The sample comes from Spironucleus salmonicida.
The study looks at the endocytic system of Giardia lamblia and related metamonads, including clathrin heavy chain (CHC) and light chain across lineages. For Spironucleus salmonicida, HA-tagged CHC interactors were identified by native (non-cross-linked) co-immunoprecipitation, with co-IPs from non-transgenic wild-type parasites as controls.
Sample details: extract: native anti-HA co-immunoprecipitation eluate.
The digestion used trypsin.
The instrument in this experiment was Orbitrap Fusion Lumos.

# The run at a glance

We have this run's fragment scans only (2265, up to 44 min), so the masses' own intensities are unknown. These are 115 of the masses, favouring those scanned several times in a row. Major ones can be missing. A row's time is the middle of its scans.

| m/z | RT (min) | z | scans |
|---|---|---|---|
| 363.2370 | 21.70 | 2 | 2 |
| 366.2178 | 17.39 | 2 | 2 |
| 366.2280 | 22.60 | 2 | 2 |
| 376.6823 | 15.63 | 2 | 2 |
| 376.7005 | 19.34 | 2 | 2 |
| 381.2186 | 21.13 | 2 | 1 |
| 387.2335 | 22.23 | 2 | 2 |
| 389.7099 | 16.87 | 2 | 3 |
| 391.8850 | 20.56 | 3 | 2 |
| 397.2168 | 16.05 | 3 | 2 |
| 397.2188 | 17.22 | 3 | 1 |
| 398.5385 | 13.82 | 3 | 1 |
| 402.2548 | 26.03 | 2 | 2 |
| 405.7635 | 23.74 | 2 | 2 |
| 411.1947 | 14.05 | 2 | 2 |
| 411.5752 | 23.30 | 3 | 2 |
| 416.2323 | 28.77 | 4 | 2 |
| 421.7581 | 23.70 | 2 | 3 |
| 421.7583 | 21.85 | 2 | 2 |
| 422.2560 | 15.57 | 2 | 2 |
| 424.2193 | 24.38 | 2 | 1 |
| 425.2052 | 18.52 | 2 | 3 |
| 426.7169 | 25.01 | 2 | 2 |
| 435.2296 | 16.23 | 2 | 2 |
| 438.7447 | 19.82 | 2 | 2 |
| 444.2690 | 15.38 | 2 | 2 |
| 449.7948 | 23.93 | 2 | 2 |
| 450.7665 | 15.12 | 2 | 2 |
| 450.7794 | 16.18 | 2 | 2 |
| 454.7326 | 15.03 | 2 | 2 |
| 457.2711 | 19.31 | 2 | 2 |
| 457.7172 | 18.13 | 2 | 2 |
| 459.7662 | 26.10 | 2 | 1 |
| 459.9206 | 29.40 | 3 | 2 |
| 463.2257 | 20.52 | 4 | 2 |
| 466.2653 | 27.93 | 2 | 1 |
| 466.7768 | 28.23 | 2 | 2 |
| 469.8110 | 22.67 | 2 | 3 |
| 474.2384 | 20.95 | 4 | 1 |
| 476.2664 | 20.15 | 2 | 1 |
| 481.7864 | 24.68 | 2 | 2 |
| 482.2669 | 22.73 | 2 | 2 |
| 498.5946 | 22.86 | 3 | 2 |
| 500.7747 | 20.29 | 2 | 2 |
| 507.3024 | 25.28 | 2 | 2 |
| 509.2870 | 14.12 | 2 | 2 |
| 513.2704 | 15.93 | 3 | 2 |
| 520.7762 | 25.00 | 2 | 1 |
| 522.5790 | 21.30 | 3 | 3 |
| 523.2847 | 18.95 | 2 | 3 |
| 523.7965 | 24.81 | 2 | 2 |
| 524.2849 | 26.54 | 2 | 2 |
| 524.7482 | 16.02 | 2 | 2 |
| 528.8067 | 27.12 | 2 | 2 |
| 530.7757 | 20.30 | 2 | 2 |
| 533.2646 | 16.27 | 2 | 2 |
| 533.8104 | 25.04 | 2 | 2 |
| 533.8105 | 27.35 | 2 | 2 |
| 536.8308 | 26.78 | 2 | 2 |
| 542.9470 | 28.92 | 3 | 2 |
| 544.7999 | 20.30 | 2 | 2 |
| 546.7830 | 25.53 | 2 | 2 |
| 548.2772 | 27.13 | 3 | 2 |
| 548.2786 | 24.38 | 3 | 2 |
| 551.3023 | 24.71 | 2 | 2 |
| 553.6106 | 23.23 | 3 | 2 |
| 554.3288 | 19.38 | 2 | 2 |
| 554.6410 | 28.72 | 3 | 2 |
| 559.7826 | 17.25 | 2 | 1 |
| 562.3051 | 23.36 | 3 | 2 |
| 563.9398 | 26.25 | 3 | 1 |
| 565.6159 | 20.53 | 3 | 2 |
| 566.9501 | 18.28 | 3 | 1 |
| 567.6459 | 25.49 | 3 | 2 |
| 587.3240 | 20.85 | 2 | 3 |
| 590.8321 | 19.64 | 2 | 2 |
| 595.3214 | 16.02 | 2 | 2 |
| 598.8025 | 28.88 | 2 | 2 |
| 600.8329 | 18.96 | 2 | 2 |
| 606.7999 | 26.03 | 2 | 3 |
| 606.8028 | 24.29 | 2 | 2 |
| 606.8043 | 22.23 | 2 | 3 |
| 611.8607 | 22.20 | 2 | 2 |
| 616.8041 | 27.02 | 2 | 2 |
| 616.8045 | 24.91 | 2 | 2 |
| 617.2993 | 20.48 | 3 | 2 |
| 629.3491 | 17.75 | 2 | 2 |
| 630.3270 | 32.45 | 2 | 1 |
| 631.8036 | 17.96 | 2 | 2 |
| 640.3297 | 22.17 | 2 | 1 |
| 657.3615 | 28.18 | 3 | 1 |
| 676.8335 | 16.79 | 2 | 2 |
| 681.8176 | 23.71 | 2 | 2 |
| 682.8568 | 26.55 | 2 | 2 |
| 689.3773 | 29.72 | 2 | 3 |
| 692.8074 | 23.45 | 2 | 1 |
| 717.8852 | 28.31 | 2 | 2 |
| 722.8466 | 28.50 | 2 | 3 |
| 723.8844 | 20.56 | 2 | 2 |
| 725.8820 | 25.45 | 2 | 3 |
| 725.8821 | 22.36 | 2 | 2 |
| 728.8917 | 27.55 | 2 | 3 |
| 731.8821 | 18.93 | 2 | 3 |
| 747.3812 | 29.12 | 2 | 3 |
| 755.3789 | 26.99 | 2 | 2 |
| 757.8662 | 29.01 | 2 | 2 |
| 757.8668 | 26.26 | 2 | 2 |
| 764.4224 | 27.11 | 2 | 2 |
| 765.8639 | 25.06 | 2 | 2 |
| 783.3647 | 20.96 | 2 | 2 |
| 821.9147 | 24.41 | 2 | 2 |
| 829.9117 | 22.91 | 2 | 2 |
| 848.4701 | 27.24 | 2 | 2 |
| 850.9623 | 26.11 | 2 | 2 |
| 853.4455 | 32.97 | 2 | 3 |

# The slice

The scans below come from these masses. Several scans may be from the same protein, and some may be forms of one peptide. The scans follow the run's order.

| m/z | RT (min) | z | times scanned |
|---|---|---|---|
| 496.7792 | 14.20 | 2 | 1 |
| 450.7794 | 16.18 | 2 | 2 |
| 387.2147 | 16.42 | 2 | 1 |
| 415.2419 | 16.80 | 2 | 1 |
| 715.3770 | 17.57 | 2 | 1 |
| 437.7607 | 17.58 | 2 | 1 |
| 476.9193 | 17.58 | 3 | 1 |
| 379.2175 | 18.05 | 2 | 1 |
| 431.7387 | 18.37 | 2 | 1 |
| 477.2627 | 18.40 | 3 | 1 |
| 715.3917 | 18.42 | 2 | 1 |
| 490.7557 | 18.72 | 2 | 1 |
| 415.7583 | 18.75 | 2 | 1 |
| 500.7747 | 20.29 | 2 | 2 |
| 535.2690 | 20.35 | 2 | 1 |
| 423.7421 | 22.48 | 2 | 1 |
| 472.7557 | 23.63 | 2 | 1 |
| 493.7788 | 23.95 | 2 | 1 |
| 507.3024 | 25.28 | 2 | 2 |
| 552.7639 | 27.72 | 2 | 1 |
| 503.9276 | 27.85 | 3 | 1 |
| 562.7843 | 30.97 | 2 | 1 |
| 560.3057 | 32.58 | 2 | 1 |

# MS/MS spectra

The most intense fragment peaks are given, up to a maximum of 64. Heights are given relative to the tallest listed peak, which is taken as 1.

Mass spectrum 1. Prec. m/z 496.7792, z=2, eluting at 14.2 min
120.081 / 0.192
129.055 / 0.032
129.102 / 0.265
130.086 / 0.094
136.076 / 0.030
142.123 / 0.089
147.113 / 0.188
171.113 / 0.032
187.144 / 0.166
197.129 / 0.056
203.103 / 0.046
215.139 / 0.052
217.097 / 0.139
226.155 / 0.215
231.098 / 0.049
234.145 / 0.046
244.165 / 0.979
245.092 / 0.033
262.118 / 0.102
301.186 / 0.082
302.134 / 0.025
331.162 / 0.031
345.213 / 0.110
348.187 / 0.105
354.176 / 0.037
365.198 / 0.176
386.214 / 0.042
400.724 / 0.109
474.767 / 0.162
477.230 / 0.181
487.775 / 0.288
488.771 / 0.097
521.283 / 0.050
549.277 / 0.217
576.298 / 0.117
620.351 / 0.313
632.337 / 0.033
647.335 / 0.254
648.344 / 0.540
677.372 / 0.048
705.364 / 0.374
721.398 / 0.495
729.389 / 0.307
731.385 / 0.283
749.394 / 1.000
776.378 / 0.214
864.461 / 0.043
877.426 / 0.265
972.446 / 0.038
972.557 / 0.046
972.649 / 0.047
Fragment annotation:
y1+ +K 147.11
y2+ +P 244.17
y3+ +T 345.21
b3+ +RQT 386.21
b4+ +Y 549.28
b5+ +V 648.34
b6+ +T 749.39
y1-H2O+ 129.10
y1-NH3+ 130.09
y2-H2O+ 226.16
b6-H2O+ 731.39
a4+ 521.28
a5+ 620.35
a6+ 721.40
p-H2O++ 487.78
imm. Y 136.08
Top hit: RQTYVTPK
Assignment confidence: 99%
Looks chimeric with: ITEAVENSK (2+, m/z 495.76): b2+ 215.14, y2+ 234.15, y3+ 348.19, y4+ 477.23, y5+ 576.30, y6+ 647.34, y7+ 776.38, y8+ 877.43

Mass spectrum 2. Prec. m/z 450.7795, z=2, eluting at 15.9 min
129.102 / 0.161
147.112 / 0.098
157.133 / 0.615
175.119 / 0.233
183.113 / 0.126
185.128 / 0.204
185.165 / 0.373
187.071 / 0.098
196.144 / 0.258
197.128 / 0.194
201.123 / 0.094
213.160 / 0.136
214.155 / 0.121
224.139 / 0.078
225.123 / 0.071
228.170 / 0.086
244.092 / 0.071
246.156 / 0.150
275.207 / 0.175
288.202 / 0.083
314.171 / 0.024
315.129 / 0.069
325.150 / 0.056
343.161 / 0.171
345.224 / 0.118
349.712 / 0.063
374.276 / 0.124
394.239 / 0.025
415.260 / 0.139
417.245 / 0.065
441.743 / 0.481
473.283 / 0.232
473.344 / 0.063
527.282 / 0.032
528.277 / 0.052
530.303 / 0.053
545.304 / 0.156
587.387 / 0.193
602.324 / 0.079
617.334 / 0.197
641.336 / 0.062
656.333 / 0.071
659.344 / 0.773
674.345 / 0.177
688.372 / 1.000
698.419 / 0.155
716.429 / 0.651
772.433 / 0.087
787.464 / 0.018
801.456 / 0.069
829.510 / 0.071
Fragment annotation:
y1+ +K 147.11
y2+ +K 275.21
y3+ +V 374.28
y4+ +V 473.34
y5+ +N 587.39
y6+ +E 716.43
y7+ +L 829.51
y7++ 415.26
b2+ +AL 185.13
b3+ +E 314.17
b5+ +NV 527.28
y1-H2O+ 129.10
y6-H2O+ 698.42
y6-H2O++ 349.71
a2+ 157.13
internal ENV-H2O 325.15
internal ENV 343.16
Top hit: ALENVVKK
Assignment confidence: 99%
Looks chimeric with: VIASQQVR (2+, m/z 450.77): y1+ 175.12, b2+ 213.16, y4+ 530.30, y5+ 617.33, y6+ 688.37, y7+ 801.46

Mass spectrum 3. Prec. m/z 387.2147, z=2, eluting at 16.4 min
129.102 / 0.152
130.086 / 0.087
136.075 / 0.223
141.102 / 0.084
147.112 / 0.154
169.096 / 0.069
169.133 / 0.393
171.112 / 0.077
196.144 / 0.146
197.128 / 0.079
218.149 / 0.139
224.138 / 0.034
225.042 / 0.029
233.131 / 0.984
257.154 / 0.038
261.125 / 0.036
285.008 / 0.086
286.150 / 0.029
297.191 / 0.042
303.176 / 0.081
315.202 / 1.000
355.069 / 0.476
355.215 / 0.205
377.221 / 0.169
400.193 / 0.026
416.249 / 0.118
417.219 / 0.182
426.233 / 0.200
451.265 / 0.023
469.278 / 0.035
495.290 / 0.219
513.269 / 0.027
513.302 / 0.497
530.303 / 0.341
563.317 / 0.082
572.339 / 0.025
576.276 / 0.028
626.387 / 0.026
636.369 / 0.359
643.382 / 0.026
Fragment annotation:
y1+ +K 147.11
y2+ +A 218.15
y3+ +P 315.20
y4+ +T 416.25
y5+ +P 513.30
y5++ 257.15
y6+ +L 626.39
b2+ +M[+15.9949]L 261.13
y1-H2O+ 129.10
y1-NH3+ 130.09
y3-H2O+ 297.19
y5-H2O+ 495.29
b2-CH4SO+ 197.13
b6-CH4SO+ 563.32
a2+ 233.13
p-CH4SO++ 355.22
internal PA-CO 141.10
internal PA 169.10
Top hit: M[+15.9949]LPTPAK
Assignment confidence: 99%

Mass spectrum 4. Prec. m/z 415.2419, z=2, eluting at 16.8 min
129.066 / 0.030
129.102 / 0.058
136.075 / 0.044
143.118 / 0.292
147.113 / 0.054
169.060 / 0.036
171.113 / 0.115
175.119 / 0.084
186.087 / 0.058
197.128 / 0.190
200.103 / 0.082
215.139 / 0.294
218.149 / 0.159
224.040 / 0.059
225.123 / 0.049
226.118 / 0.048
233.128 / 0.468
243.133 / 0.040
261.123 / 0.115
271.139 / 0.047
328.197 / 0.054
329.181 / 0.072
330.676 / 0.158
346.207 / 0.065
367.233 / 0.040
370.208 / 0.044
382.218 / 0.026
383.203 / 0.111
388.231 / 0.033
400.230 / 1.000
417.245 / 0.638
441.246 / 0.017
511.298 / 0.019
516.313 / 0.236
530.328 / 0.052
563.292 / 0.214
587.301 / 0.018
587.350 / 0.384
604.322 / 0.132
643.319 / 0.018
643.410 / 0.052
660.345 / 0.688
Fragment annotation:
y1+ +K 147.11
y2+ +A 218.15
y3+ +Q 346.21
y4+ +A 417.25
y5+ +V 516.31
y6+ +A 587.35
b2+ +EL 243.13
y1-H2O+ 129.10
y3-H2O+ 328.20
y3-NH3+ 329.18
b2-H2O+ 225.12
a2+ 215.14
internal AQA 271.14
internal AVAQ 370.21
Top hit: ELAVAQAK
Assignment confidence: 99%

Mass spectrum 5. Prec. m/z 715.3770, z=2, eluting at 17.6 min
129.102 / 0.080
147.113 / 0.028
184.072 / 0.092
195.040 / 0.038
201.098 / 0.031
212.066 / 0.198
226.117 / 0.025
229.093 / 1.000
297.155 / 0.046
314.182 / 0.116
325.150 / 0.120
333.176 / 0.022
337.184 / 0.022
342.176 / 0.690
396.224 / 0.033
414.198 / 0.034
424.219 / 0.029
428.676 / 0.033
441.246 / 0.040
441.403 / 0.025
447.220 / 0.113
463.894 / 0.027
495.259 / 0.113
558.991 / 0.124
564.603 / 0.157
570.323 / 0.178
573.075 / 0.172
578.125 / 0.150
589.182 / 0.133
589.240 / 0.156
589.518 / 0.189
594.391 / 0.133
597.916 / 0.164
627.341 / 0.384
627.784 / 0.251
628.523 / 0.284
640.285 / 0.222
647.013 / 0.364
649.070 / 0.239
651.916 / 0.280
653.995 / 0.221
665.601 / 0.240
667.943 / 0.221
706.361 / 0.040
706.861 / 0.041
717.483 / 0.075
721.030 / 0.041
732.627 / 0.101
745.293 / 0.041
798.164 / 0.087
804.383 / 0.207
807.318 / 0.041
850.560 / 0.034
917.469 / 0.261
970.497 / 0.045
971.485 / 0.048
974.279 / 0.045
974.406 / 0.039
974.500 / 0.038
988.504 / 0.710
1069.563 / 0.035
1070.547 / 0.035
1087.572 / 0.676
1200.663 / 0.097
Fragment annotation:
y1+ +K 147.11
y3+ +GE 333.18
y4+ +N 447.22
y7+ +NDK 804.38
y8+ +L 917.47
y9+ +A 988.50
y10+ +V 1087.57
y11+ +I 1200.66
b2+ +NN 229.09
b3+ +I 342.18
b4+ +V 441.25
y1-H2O+ 129.10
y9-H2O+ 970.50
y9-NH3+ 971.49
y10-H2O+ 1069.56
y10-NH3+ 1070.55
b2-NH3+ 212.07
b3-NH3+ 325.15
b4-NH3+ 424.22
b5-NH3+ 495.26
a2+ 201.10
a3+ 314.18
p-NH3++ 706.36
internal ALND 414.20
p-NH3++ 13C 706.86
Top hit: NNIVALNDKNGEK at M+1
Assignment confidence: 99%

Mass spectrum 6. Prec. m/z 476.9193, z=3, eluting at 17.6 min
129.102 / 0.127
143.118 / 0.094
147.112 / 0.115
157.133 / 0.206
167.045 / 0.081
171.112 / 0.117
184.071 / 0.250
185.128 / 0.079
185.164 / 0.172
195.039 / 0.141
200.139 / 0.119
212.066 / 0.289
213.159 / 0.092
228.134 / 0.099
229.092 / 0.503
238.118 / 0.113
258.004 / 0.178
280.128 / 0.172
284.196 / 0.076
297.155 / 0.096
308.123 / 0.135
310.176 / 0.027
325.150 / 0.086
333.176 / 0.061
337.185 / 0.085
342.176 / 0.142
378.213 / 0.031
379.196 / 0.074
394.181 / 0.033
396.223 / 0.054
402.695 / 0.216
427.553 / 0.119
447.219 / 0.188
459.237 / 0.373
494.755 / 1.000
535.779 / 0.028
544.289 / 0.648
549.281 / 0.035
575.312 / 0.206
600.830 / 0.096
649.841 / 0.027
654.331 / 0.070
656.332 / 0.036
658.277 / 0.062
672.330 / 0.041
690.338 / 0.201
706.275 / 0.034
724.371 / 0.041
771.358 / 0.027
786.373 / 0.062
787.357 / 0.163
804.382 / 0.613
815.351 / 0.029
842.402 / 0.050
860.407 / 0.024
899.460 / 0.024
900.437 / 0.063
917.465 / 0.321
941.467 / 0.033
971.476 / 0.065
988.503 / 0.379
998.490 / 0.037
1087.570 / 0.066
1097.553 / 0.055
Fragment annotation:
y1+ +K 147.11
y3+ +GE 333.18
y4+ +N 447.22
y5+ +K 575.31
y6+ +D 690.34
y7+ +N 804.38
y7++ 402.70
y8+ +L 917.47
y8++ 459.24
y9+ +A 988.50
y9++ 494.76
y10+ +V 1087.57
y10++ 544.29
y11++ +I 600.83
b2+ +NN 229.09
b3+ +I 342.18
y1-H2O+ 129.10
y6-H2O+ 672.33
y7-H2O+ 786.37
y7-NH3+ 787.36
y7-NH3++ 394.18
y8-H2O+ 899.46
y8-NH3+ 900.44
y9-NH3+ 971.48
y10-NH3++ 535.78
b2-NH3+ 212.07
b3-NH3+ 325.15
internal VA-CO 143.12
internal AL-CO 157.13
internal VA 171.11
internal AL 185.13
internal IV-CO 185.16
internal NI-CO 200.14
internal IV 213.16
internal NI 228.13
internal IVA 284.20
Top hit: NNIVALNDKNGEK
Assignment confidence: 99%

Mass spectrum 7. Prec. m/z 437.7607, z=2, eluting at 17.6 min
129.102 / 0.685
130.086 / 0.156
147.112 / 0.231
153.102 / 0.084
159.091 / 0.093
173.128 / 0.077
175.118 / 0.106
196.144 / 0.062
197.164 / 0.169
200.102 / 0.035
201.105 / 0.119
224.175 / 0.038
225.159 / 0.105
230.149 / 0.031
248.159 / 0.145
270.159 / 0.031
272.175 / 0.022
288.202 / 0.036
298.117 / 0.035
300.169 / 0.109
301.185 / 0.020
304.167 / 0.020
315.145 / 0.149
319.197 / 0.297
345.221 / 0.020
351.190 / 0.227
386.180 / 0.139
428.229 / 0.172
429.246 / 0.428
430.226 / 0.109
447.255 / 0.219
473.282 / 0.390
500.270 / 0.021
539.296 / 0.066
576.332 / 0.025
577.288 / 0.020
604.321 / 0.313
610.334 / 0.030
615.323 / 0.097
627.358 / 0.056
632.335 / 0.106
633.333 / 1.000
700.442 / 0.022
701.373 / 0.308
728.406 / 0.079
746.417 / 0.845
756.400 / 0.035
Fragment annotation:
y1+ +K 147.11
y2+ +T 248.16
y3+ +A 319.20
y4+ +Q 447.26
y5+ +W 633.33
y6+ +L 746.42
b5+ 627.36
b6+ +T 728.41
y1-H2O+ 129.10
y1-NH3+ 130.09
y2-H2O+ 230.15
y3-H2O+ 301.19
y4-NH3+ 430.23
y5-H2O+ 615.32
b2-H2O+ 224.18
b2-NH3+ 225.16
b4-NH3+ 539.30
b5-NH3+ 610.33
p-NH3++ 429.25
internal QA 200.10
internal LW-CO 272.18
internal LW 300.17
internal WQ 315.15
internal WQA 386.18
internal LWQ 428.23
imm. W 159.09
Top hit: KLWQATK
Assignment confidence: 99%

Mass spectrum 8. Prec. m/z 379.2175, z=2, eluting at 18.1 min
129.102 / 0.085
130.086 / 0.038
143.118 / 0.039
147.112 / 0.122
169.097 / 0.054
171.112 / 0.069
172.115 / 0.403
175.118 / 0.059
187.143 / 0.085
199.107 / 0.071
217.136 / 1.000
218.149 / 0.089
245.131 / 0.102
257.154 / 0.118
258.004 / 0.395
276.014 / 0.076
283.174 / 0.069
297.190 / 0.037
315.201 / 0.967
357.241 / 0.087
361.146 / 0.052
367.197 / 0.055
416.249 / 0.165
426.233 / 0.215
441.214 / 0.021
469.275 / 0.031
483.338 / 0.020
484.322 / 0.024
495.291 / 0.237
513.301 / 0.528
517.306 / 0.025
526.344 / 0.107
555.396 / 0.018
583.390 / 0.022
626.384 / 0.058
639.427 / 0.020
Compared with scan 3, the neutral mass is about 15.99 Da lighter. Recurring here: that scan's y1+, y2+, y3+, y4+, y5+, y5++ and y6+. Shifted by that mass: scan 3's b2+ to 245.13.
Fragment annotation:
y1+ +K 147.11
y2+ +A 218.15
y3+ +P 315.20
y4+ +T 416.25
y5+ +P 513.30
y5++ 257.15
y6+ +L 626.38
b2+ +ML 245.13
y1-H2O+ 129.10
y1-NH3+ 130.09
y3-H2O+ 297.19
y5-H2O+ 495.29
a2+ 217.14
internal PA 169.10
internal PT-CO 171.11
internal PT 199.11
internal PTPA 367.20
Top hit: MLPTPAK
Assignment confidence: 99%

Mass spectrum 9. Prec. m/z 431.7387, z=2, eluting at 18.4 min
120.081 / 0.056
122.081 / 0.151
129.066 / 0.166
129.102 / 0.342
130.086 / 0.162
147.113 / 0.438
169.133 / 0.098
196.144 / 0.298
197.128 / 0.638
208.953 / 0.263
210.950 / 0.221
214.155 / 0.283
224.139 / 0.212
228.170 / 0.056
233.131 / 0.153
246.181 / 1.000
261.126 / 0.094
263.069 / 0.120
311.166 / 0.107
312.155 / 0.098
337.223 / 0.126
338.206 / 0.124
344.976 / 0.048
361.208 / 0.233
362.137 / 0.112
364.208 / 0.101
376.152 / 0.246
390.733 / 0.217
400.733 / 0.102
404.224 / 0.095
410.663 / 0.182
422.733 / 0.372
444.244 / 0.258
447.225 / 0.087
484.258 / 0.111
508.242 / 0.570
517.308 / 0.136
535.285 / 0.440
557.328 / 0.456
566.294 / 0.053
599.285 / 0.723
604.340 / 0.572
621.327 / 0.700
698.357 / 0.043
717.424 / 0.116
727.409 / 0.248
Fragment annotation:
y1+ +K 147.11
y2+ +V 246.18
y3+ +D 361.21
y4+ +M[+15.9949] 508.24
y5+ +I 621.33
y5++ 311.17
y1-H2O+ 129.10
y1-NH3+ 130.09
y2-H2O+ 228.17
y4-CH4SO+ 444.24
y5-CH4SO+ 557.33
b2-H2O+ 224.14
b3-H2O+ 337.22
b3-NH3+ 338.21
b4-H2O+ 484.26
b5-H2O+ 599.29
b6-H2O+ 698.36
a2+ 214.16
p-H2O++ 422.73
internal IM[+15.9949]-CO 233.13
internal IM[+15.9949] 261.13
internal M[+15.9949]D 263.07
internal M[+15.9949]DV 362.14
internal IM[+15.9949]D 376.15
Top hit: QIIM[+15.9949]DVK
Assignment confidence: 99%

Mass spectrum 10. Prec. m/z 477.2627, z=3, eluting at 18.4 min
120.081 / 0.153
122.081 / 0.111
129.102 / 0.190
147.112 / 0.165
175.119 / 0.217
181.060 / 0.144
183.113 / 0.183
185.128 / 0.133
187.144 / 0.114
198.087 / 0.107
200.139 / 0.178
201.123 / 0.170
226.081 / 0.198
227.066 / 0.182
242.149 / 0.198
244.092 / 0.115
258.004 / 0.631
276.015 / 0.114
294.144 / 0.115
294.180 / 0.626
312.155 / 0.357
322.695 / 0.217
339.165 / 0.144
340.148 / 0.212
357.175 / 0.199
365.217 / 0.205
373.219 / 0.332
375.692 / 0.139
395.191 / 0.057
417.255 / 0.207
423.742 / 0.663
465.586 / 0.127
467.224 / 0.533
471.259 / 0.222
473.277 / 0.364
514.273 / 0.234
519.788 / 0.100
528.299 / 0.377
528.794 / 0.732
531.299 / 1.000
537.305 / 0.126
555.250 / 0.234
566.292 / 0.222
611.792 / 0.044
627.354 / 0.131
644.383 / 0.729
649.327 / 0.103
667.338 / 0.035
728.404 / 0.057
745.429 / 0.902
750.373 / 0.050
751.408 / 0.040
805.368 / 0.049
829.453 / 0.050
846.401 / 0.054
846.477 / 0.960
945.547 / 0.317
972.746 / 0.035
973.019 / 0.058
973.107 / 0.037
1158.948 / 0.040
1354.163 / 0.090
Fragment annotation:
y1+ +R 175.12
y3+ +NK 417.26
y4+ +N 531.30
y5+ +L 644.38
y5++ 322.70
y6+ +T 745.43
y6++ 373.22
y7+ +T 846.48
y7++ 423.74
y8+ +V 945.55
y8++ 473.28
y9++ +Q 537.31
b2+ +QD 244.09
b3+ +I 357.18
y4-NH3+ 514.27
y5-NH3+ 627.35
y6-NH3+ 728.40
y7-NH3+ 829.45
y9-H2O++ 528.30
y9-NH3++ 528.79
b2-H2O+ 226.08
b2-NH3+ 227.07
b3-H2O+ 339.17
b3-NH3+ 340.15
b4-H2O+ 467.22
b5-H2O+ 566.29
b6-H2O+ 667.34
p-H2O+++ 471.26
internal VT-H2O 183.11
internal VT 201.12
internal IQ 242.15
Top hit: QDIQVTTLNNKR
Assignment confidence: 99%

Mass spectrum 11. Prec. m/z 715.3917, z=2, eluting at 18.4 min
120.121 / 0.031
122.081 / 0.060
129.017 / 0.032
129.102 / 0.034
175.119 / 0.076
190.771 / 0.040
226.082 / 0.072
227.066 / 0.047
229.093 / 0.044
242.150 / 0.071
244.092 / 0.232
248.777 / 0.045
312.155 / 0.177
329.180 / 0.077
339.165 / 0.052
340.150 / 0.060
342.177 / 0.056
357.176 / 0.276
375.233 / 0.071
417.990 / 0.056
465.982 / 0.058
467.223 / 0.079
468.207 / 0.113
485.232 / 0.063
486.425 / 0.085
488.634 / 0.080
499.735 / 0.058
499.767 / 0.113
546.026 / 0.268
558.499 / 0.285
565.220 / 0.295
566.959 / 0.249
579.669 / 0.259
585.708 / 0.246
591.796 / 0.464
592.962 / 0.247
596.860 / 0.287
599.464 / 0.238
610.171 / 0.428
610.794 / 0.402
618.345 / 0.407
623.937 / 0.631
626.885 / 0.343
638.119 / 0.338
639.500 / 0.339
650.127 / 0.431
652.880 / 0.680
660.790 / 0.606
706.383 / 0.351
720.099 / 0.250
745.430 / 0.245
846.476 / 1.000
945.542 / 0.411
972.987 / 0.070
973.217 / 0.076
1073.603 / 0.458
Same neutral mass as scan 10, at another charge and at about the same time. The peaks in common include that scan's b2+, b3+, y1+, y6+, y7+ and y8+.
Fragment annotation:
y1+ +R 175.12
y6+ 745.43
y7+ +T 846.48
y8+ +V 945.54
y9+ +Q 1073.60
b2+ +QD 244.09
b3+ +I 357.18
b4+ +Q 485.23
b2-H2O+ 226.08
b2-NH3+ 227.07
b3-H2O+ 339.17
b3-NH3+ 340.15
b4-H2O+ 467.22
b4-NH3+ 468.21
a3+ 329.18
p-H2O++ 706.38
internal LNN 342.18
Top hit: QDIQVTTLNNKR
Assignment confidence: 99%

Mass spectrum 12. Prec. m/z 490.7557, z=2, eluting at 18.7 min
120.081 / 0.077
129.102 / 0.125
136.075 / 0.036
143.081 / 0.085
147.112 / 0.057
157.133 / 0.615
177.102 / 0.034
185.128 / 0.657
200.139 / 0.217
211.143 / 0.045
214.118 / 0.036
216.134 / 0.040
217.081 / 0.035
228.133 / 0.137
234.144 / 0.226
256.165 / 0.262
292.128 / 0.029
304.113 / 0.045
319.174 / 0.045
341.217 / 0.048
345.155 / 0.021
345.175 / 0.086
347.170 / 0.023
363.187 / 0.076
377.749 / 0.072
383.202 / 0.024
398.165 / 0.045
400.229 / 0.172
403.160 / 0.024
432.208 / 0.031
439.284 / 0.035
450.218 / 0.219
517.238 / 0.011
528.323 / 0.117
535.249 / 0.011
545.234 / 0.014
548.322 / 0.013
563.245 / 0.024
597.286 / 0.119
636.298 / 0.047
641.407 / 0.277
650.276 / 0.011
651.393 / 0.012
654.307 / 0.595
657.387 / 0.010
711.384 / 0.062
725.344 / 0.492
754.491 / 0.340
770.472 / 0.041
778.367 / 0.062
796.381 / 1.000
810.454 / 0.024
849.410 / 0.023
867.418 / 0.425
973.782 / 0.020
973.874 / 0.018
Fragment annotation:
y1+ +K 147.11
y2+ +S 234.14
y3+ +E 363.19
y4+ +S 450.22
y5+ +F 597.29
y6+ +G 654.31
y7+ +A 725.34
y8+ +A 796.38
y9+ +A 867.42
b2+ +LA 185.13
b3+ +A 256.17
y1-H2O+ 129.10
y2-H2O+ 216.13
y3-H2O+ 345.18
y4-H2O+ 432.21
y6-H2O+ 636.30
y8-H2O+ 778.37
y9-H2O+ 849.41
a2+ 157.13
internal AA 143.08
internal AAA 214.12
internal SE 217.08
internal GFS 292.13
internal SES 304.11
internal AAGF 347.17
imm. F 120.08
Top hit: LAAAGFSESK
Assignment confidence: 99%

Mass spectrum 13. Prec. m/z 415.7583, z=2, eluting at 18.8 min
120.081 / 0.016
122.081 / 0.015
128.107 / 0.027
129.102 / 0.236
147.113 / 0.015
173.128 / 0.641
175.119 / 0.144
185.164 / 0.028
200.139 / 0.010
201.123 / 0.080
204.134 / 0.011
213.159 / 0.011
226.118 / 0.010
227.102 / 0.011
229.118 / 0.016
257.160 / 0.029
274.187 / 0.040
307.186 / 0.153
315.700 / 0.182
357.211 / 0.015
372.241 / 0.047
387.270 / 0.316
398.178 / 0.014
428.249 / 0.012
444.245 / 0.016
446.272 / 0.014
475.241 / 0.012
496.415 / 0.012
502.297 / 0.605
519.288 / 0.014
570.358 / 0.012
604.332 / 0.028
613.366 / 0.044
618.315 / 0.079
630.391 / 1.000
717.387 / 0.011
Fragment annotation:
y1+ +R 175.12
y2+ +V 274.19
y3+ +I 387.27
y4+ +D 502.30
y5+ +K 630.39
y5++ 315.70
y6++ +I 372.24
b2+ +SI 201.12
b4+ +KD 444.25
y2-NH3+ 257.16
y5-NH3+ 613.37
y5-NH3++ 307.19
a2+ 173.13
internal IV-CO 185.16
internal IV 213.16
internal DI 229.12
internal IKD 357.21
Top hit: SIKDIVR
Assignment confidence: 99%

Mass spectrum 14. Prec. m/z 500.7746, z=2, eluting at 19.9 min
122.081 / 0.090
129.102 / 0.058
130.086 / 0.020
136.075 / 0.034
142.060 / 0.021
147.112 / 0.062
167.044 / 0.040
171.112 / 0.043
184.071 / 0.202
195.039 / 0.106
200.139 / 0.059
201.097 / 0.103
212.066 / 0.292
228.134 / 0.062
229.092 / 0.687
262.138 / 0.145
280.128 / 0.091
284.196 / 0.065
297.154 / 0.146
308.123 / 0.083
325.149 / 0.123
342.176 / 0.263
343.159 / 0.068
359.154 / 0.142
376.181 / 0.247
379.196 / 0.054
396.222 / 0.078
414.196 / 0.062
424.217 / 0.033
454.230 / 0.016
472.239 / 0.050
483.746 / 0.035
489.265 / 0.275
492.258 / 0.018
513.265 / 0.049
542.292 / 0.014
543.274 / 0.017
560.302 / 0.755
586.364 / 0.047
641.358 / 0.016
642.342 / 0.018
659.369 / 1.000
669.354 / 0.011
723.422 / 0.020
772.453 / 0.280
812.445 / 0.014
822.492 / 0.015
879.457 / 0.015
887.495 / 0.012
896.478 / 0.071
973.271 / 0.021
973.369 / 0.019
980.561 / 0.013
Compared with scan 6, the neutral mass is about 428.20 Da lighter. Shared peaks include that scan's b2+, b3+ and y1+. Moved by the same mass: that scan's y6+ to 262.14 (y2+ here), y7+ to 376.18 (y3+ here), y8+ to 489.27 (y4+ here), y9+ to 560.30 (y5+ here), y10+ to 659.37 (y6+ here).
Fragment annotation:
y1+ +K 147.11
y2+ +D 262.14
y3+ +N 376.18
y4+ +L 489.27
y5+ +A 560.30
y6+ +V 659.37
y7+ +I 772.45
b2+ +NN 229.09
b3+ +I 342.18
y1-H2O+ 129.10
y1-NH3+ 130.09
y3-NH3+ 359.15
y4-NH3+ 472.24
y5-H2O+ 542.29
y5-NH3+ 543.27
y6-H2O+ 641.36
y6-NH3+ 642.34
b2-NH3+ 212.07
b3-NH3+ 325.15
b4-NH3+ 424.22
a2+ 201.10
p-NH3++ 492.26
internal VA 171.11
internal NI-CO 200.14
internal NI 228.13
internal IVA 284.20
internal LND 343.16
internal ALND 414.20
Top hit: NNIVALNDK
Assignment confidence: 99%

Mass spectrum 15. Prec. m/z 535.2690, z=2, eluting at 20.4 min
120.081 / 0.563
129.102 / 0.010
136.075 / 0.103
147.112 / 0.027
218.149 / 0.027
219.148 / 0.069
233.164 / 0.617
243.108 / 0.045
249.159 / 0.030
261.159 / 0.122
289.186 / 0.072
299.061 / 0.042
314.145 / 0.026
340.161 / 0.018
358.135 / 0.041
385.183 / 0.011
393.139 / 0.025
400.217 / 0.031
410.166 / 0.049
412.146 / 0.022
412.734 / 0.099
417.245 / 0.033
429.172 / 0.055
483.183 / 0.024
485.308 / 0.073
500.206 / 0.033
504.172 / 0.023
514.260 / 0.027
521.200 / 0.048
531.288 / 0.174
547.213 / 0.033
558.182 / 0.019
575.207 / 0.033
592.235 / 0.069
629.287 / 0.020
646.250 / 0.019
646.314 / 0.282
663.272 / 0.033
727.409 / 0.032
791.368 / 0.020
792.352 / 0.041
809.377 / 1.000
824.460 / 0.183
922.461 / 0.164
Fragment annotation:
y1+ +K 147.11
y2+ +A 218.15
y3+ +A 289.19
y4+ +Q 417.25
y5+ +N 531.29
y6+ +D 646.31
y7+ +Y 809.38
y8+ +L 922.46
b2+ +FL 261.16
y1-H2O+ 129.10
y4-NH3+ 400.22
y5-NH3+ 514.26
y6-NH3+ 629.29
y7-H2O+ 791.37
y7-NH3+ 792.35
a2+ 233.16
internal NQ 243.11
internal NQA 314.15
internal DNQ 358.14
internal NQAA 385.18
internal YDN 393.14
internal DNQA 429.17
internal YDNQ 521.20
imm. F 120.08
imm. Y 136.08
Top hit: FLYDNQAAK
Assignment confidence: 99%

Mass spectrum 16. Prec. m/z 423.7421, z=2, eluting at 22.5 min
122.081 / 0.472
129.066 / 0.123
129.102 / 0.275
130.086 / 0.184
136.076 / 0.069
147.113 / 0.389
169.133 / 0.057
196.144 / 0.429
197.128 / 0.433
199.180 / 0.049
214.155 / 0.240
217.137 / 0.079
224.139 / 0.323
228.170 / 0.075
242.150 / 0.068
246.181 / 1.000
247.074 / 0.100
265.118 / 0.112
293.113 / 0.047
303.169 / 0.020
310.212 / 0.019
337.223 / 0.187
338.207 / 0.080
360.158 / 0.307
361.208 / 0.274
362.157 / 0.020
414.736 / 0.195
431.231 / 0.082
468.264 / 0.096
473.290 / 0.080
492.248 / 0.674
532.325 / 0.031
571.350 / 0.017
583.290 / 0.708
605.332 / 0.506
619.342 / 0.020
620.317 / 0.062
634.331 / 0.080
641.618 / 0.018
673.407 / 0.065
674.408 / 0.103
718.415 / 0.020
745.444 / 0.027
Compared with scan 9, this peptide measures about 15.99 Da lighter. Shared peaks include that scan's y1+, y2+ and y3+. Moved by the same mass, divided by the ion's charge: scan 9's y4+ to 492.25, y5+ to 605.33, y5++ to 303.17.
Fragment annotation:
y1+ +K 147.11
y2+ +V 246.18
y3+ +D 361.21
y4+ +M 492.25
y5+ +I 605.33
y5++ 303.17
y6+ +I 718.42
b2+ +QI 242.15
y1-H2O+ 129.10
y1-NH3+ 130.09
y2-H2O+ 228.17
b2-H2O+ 224.14
b3-H2O+ 337.22
b3-NH3+ 338.21
b4-H2O+ 468.26
b5-H2O+ 583.29
a2+ 214.16
p-H2O++ 414.74
internal MD 247.07
internal IMD 360.16
Top hit: QIIMDVK
Assignment confidence: 99%

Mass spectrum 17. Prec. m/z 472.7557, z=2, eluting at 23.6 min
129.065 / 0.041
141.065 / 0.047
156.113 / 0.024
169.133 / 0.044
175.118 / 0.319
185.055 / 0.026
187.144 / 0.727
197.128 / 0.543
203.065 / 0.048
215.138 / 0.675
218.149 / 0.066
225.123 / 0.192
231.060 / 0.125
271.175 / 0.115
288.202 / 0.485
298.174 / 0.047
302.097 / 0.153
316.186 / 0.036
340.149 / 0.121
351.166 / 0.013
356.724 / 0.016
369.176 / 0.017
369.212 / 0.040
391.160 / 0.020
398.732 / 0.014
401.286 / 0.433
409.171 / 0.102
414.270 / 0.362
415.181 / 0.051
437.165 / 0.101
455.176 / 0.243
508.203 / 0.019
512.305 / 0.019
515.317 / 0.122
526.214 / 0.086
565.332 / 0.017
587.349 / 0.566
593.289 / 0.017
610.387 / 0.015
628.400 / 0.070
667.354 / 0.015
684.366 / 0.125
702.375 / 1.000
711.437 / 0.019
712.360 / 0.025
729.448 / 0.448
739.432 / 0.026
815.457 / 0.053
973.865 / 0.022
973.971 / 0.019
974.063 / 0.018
Fragment annotation:
y1+ +R 175.12
y2+ +I 288.20
y3+ +I 401.29
y5+ +DA 587.35
y6+ +D 702.38
y7+ +L 815.46
y2-NH3+ 271.18
y6-H2O+ 684.37
b2-H2O+ 225.12
b3-H2O+ 340.15
b4-H2O+ 455.18
b5-H2O+ 526.21
a2+ 215.14
internal DD-CO 203.07
internal DD 231.06
internal DDA 302.10
internal LDDA 415.18
Top hit: ELDDAIIR
Assignment confidence: 99%

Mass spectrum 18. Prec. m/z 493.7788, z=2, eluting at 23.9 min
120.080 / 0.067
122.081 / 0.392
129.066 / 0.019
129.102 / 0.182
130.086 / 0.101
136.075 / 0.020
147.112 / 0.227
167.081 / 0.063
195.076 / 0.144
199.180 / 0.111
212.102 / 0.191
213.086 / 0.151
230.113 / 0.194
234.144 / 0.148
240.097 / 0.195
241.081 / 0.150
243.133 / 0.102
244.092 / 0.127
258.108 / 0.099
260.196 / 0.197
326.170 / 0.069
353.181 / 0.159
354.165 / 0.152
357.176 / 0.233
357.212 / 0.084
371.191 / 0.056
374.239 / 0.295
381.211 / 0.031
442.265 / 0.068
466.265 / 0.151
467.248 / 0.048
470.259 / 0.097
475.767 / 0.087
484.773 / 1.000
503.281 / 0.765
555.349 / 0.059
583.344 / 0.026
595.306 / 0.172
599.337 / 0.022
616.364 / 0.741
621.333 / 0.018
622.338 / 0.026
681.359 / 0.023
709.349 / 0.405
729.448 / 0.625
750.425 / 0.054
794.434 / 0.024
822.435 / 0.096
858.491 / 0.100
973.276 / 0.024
Fragment annotation:
y1+ +K 147.11
y2+ +L 260.20
y3+ +N 374.24
y4+ +E 503.28
y5+ +L 616.36
y6+ +L 729.45
y7+ +E 858.49
b2+ +QE 258.11
b3+ +L 371.19
y1-H2O+ 129.10
y1-NH3+ 130.09
y3-NH3+ 357.21
y5-NH3+ 599.34
b2-H2O+ 240.10
b2-NH3+ 241.08
b3-H2O+ 353.18
b3-NH3+ 354.17
b4-H2O+ 466.27
b4-NH3+ 467.25
b5-H2O+ 595.31
b6-H2O+ 709.35
b7-H2O+ 822.44
a2+ 230.11
p-H2O++ 484.77
internal EL 243.13
internal EN 244.09
internal LEN 357.18
internal LLEN 470.26
Top hit: QELLENLK
Assignment confidence: 99%

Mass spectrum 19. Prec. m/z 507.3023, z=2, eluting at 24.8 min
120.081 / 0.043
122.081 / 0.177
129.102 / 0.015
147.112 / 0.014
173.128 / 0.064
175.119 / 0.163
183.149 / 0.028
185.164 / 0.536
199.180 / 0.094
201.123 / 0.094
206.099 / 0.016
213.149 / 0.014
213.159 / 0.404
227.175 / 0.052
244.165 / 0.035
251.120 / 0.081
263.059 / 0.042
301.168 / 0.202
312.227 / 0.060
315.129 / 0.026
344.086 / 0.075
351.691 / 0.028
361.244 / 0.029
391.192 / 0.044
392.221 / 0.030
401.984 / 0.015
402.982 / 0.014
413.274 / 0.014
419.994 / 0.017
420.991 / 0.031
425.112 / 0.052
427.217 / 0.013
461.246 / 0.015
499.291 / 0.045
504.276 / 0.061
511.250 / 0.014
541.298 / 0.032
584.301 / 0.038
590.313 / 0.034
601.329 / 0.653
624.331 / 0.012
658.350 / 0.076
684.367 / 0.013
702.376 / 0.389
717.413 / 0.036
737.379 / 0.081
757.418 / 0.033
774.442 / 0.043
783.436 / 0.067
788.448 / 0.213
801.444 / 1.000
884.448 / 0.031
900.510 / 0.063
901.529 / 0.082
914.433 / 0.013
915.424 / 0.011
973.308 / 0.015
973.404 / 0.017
Fragment annotation:
y1+ +R 175.12
y3+ +TD 391.19
y4+ +L 504.28
y5+ +P 601.33
y5++ 301.17
y6+ +T 702.38
y6++ 351.69
y7+ +V 801.44
y8+ +V 900.51
b2+ +LV 213.16
b3+ +V 312.23
b4+ +T 413.27
y5-NH3+ 584.30
y6-H2O+ 684.37
y7-H2O+ 783.44
y7-H2O++ 392.22
a2+ 185.16
internal VT-CO 173.13
internal VT 201.12
internal PLTD 427.22
Top hit: LVVTPLTDR
Assignment confidence: 99%

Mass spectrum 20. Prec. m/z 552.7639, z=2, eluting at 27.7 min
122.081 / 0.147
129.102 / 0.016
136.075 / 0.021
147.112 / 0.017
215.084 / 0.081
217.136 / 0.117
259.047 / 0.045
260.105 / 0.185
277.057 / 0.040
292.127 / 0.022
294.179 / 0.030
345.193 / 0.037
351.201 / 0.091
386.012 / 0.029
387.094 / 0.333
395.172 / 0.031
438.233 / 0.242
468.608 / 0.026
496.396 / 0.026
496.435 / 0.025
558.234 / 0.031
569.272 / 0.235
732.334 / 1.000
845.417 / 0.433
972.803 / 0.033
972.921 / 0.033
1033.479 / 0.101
Fragment annotation:
y1+ +K 147.11
y2+ +F 294.18
y3+ +G 351.20
y4+ +S 438.23
y5+ +M 569.27
y6+ +Y 732.33
y7+ +I 845.42
y9+ +GM 1033.48
b3+ +AGM 260.11
y1-H2O+ 129.10
internal SGF 292.13
imm. Y 136.08
Top hit: AGMIYMSGFK
Assignment confidence: 99%

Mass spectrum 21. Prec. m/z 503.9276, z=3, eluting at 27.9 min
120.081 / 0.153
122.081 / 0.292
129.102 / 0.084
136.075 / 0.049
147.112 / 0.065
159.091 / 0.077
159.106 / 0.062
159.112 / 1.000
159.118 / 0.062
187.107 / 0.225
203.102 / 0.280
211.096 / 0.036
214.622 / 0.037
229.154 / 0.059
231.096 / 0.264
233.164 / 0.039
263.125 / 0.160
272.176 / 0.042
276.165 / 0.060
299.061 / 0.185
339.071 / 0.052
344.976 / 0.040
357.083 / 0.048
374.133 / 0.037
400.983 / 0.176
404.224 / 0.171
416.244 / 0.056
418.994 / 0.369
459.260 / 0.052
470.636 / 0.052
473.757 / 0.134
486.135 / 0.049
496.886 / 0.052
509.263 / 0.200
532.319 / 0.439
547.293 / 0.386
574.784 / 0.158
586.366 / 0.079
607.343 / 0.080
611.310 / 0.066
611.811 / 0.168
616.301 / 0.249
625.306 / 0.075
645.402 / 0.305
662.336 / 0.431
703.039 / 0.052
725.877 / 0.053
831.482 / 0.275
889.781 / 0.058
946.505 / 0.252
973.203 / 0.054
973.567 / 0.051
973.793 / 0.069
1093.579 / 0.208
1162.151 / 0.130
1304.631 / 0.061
Fragment annotation:
y2+ +TR 276.17
y3+ +Q 404.22
y4+ +K 532.32
y5+ +L 645.40
y6+ +W 831.48
y6++ 416.24
y7+ +D 946.51
y7++ 473.76
y8+ +F 1093.58
y8++ 547.29
y9++ +E 611.81
y10++ +T 662.34
b2+ +SV 187.11
a2+ 159.11
internal TE-CO 203.10
internal TE 231.10
imm. F 120.08
imm. W 159.09
Top hit: SVTEFDWLKQTR
Assignment confidence: 99%

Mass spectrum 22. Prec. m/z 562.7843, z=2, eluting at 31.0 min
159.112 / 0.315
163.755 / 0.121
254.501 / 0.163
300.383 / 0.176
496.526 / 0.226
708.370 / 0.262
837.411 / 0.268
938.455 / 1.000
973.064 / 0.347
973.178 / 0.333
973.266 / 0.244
Fragment annotation:
y5+ 708.37
y6+ +E 837.41
y7+ +T 938.46
a2+ 159.11
Top hit: SVTEFDWLK
Assignment confidence: 90%

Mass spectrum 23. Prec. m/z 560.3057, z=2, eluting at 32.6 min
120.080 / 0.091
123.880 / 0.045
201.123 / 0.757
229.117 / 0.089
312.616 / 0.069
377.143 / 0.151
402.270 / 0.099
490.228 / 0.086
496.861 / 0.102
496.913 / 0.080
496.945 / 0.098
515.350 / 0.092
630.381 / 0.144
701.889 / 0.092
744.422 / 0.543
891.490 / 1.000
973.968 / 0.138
Fragment annotation:
y4+ 402.27
y5+ +L 515.35
y6+ +D 630.38
y7+ +N 744.42
y8+ +F 891.49
b2+ +DI 229.12
b4+ +FN 490.23
a2+ 201.12
internal FND 377.14
imm. F 120.08
Top hit: DIFNDLIAAK
Assignment confidence: 99%

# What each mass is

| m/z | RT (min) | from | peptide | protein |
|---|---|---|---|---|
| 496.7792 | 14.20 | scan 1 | RQTYVTPK | Outer-arm dynein gamma (A0A9P8RWI0) |
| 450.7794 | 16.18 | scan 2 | ALENVVKK | Outer-arm dynein gamma (A0A9P8RWI0) |
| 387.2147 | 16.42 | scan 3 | M[+15.9949]LPTPAK | Outer-arm dynein gamma (A0A9P8RWI0) |
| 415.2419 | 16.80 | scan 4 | ELAVAQAK | Outer-arm dynein gamma (A0A9P8RWI0) |
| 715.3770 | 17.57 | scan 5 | NNIVALNDKNGEK at M+1 | Outer-arm dynein gamma (A0A9P8RWI0) |
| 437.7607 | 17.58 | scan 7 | KLWQATK | Outer-arm dynein gamma (A0A9P8RWI0) |
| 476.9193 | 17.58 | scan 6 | NNIVALNDKNGEK | Outer-arm dynein gamma (A0A9P8RWI0) |
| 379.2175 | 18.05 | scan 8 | MLPTPAK | Outer-arm dynein gamma (A0A9P8RWI0) |
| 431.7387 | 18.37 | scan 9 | QIIM[+15.9949]DVK | Outer-arm dynein gamma (A0A9P8RWI0) |
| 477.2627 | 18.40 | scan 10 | QDIQVTTLNNKR | Outer-arm dynein gamma (A0A9P8RWI0) |
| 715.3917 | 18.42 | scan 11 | QDIQVTTLNNKR | Outer-arm dynein gamma (A0A9P8RWI0) |
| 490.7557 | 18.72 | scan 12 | LAAAGFSESK | Outer-arm dynein gamma (A0A9P8RWI0) |
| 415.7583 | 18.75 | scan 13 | SIKDIVR | Outer-arm dynein gamma (A0A9P8RWI0) |
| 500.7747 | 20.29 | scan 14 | NNIVALNDK | Outer-arm dynein gamma (A0A9P8RWI0) |
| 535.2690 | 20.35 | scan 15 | FLYDNQAAK | Outer-arm dynein gamma (A0A9P8RWI0) |
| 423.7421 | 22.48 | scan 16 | QIIMDVK | Outer-arm dynein gamma (A0A9P8RWI0) |
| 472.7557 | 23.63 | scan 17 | ELDDAIIR | Outer-arm dynein gamma (A0A9P8RWI0) |
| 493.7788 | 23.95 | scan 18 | QELLENLK | Outer-arm dynein gamma (A0A9P8RWI0) |
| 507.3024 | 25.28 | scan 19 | LVVTPLTDR | Outer-arm dynein gamma (A0A9P8RWI0) |
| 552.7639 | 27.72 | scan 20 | AGMIYMSGFK | Outer-arm dynein gamma (A0A9P8RWI0) |
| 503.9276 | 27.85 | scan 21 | SVTEFDWLKQTR | Outer-arm dynein gamma (A0A9P8RWI0) |
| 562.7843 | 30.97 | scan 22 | SVTEFDWLK | Outer-arm dynein gamma (A0A9P8RWI0) |
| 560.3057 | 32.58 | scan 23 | DIFNDLIAAK | Outer-arm dynein gamma (A0A9P8RWI0) |

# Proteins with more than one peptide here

- Scans 1, 2, 3, 4, 5, 6, 7, 8, 9, 10, 11, 12, 13, 14, 15, 16, 17, 18, 19, 20, 21, 22 and 23: 19 peptides of Outer-arm dynein gamma (SS50377_25678, A0A9P8RWI0). These scans cover residues 1838-1850, 1877-1883, 1935-1942, 1979-1988, 1991-2002, 2034-2042, 2172-2179, 2193-2209, 2476-2485, 2644-2652, 2912-2918, 2921-2927, 3315-3322, 3376-3383, 3657-3664 and 3771-3782 of its 4861 residues.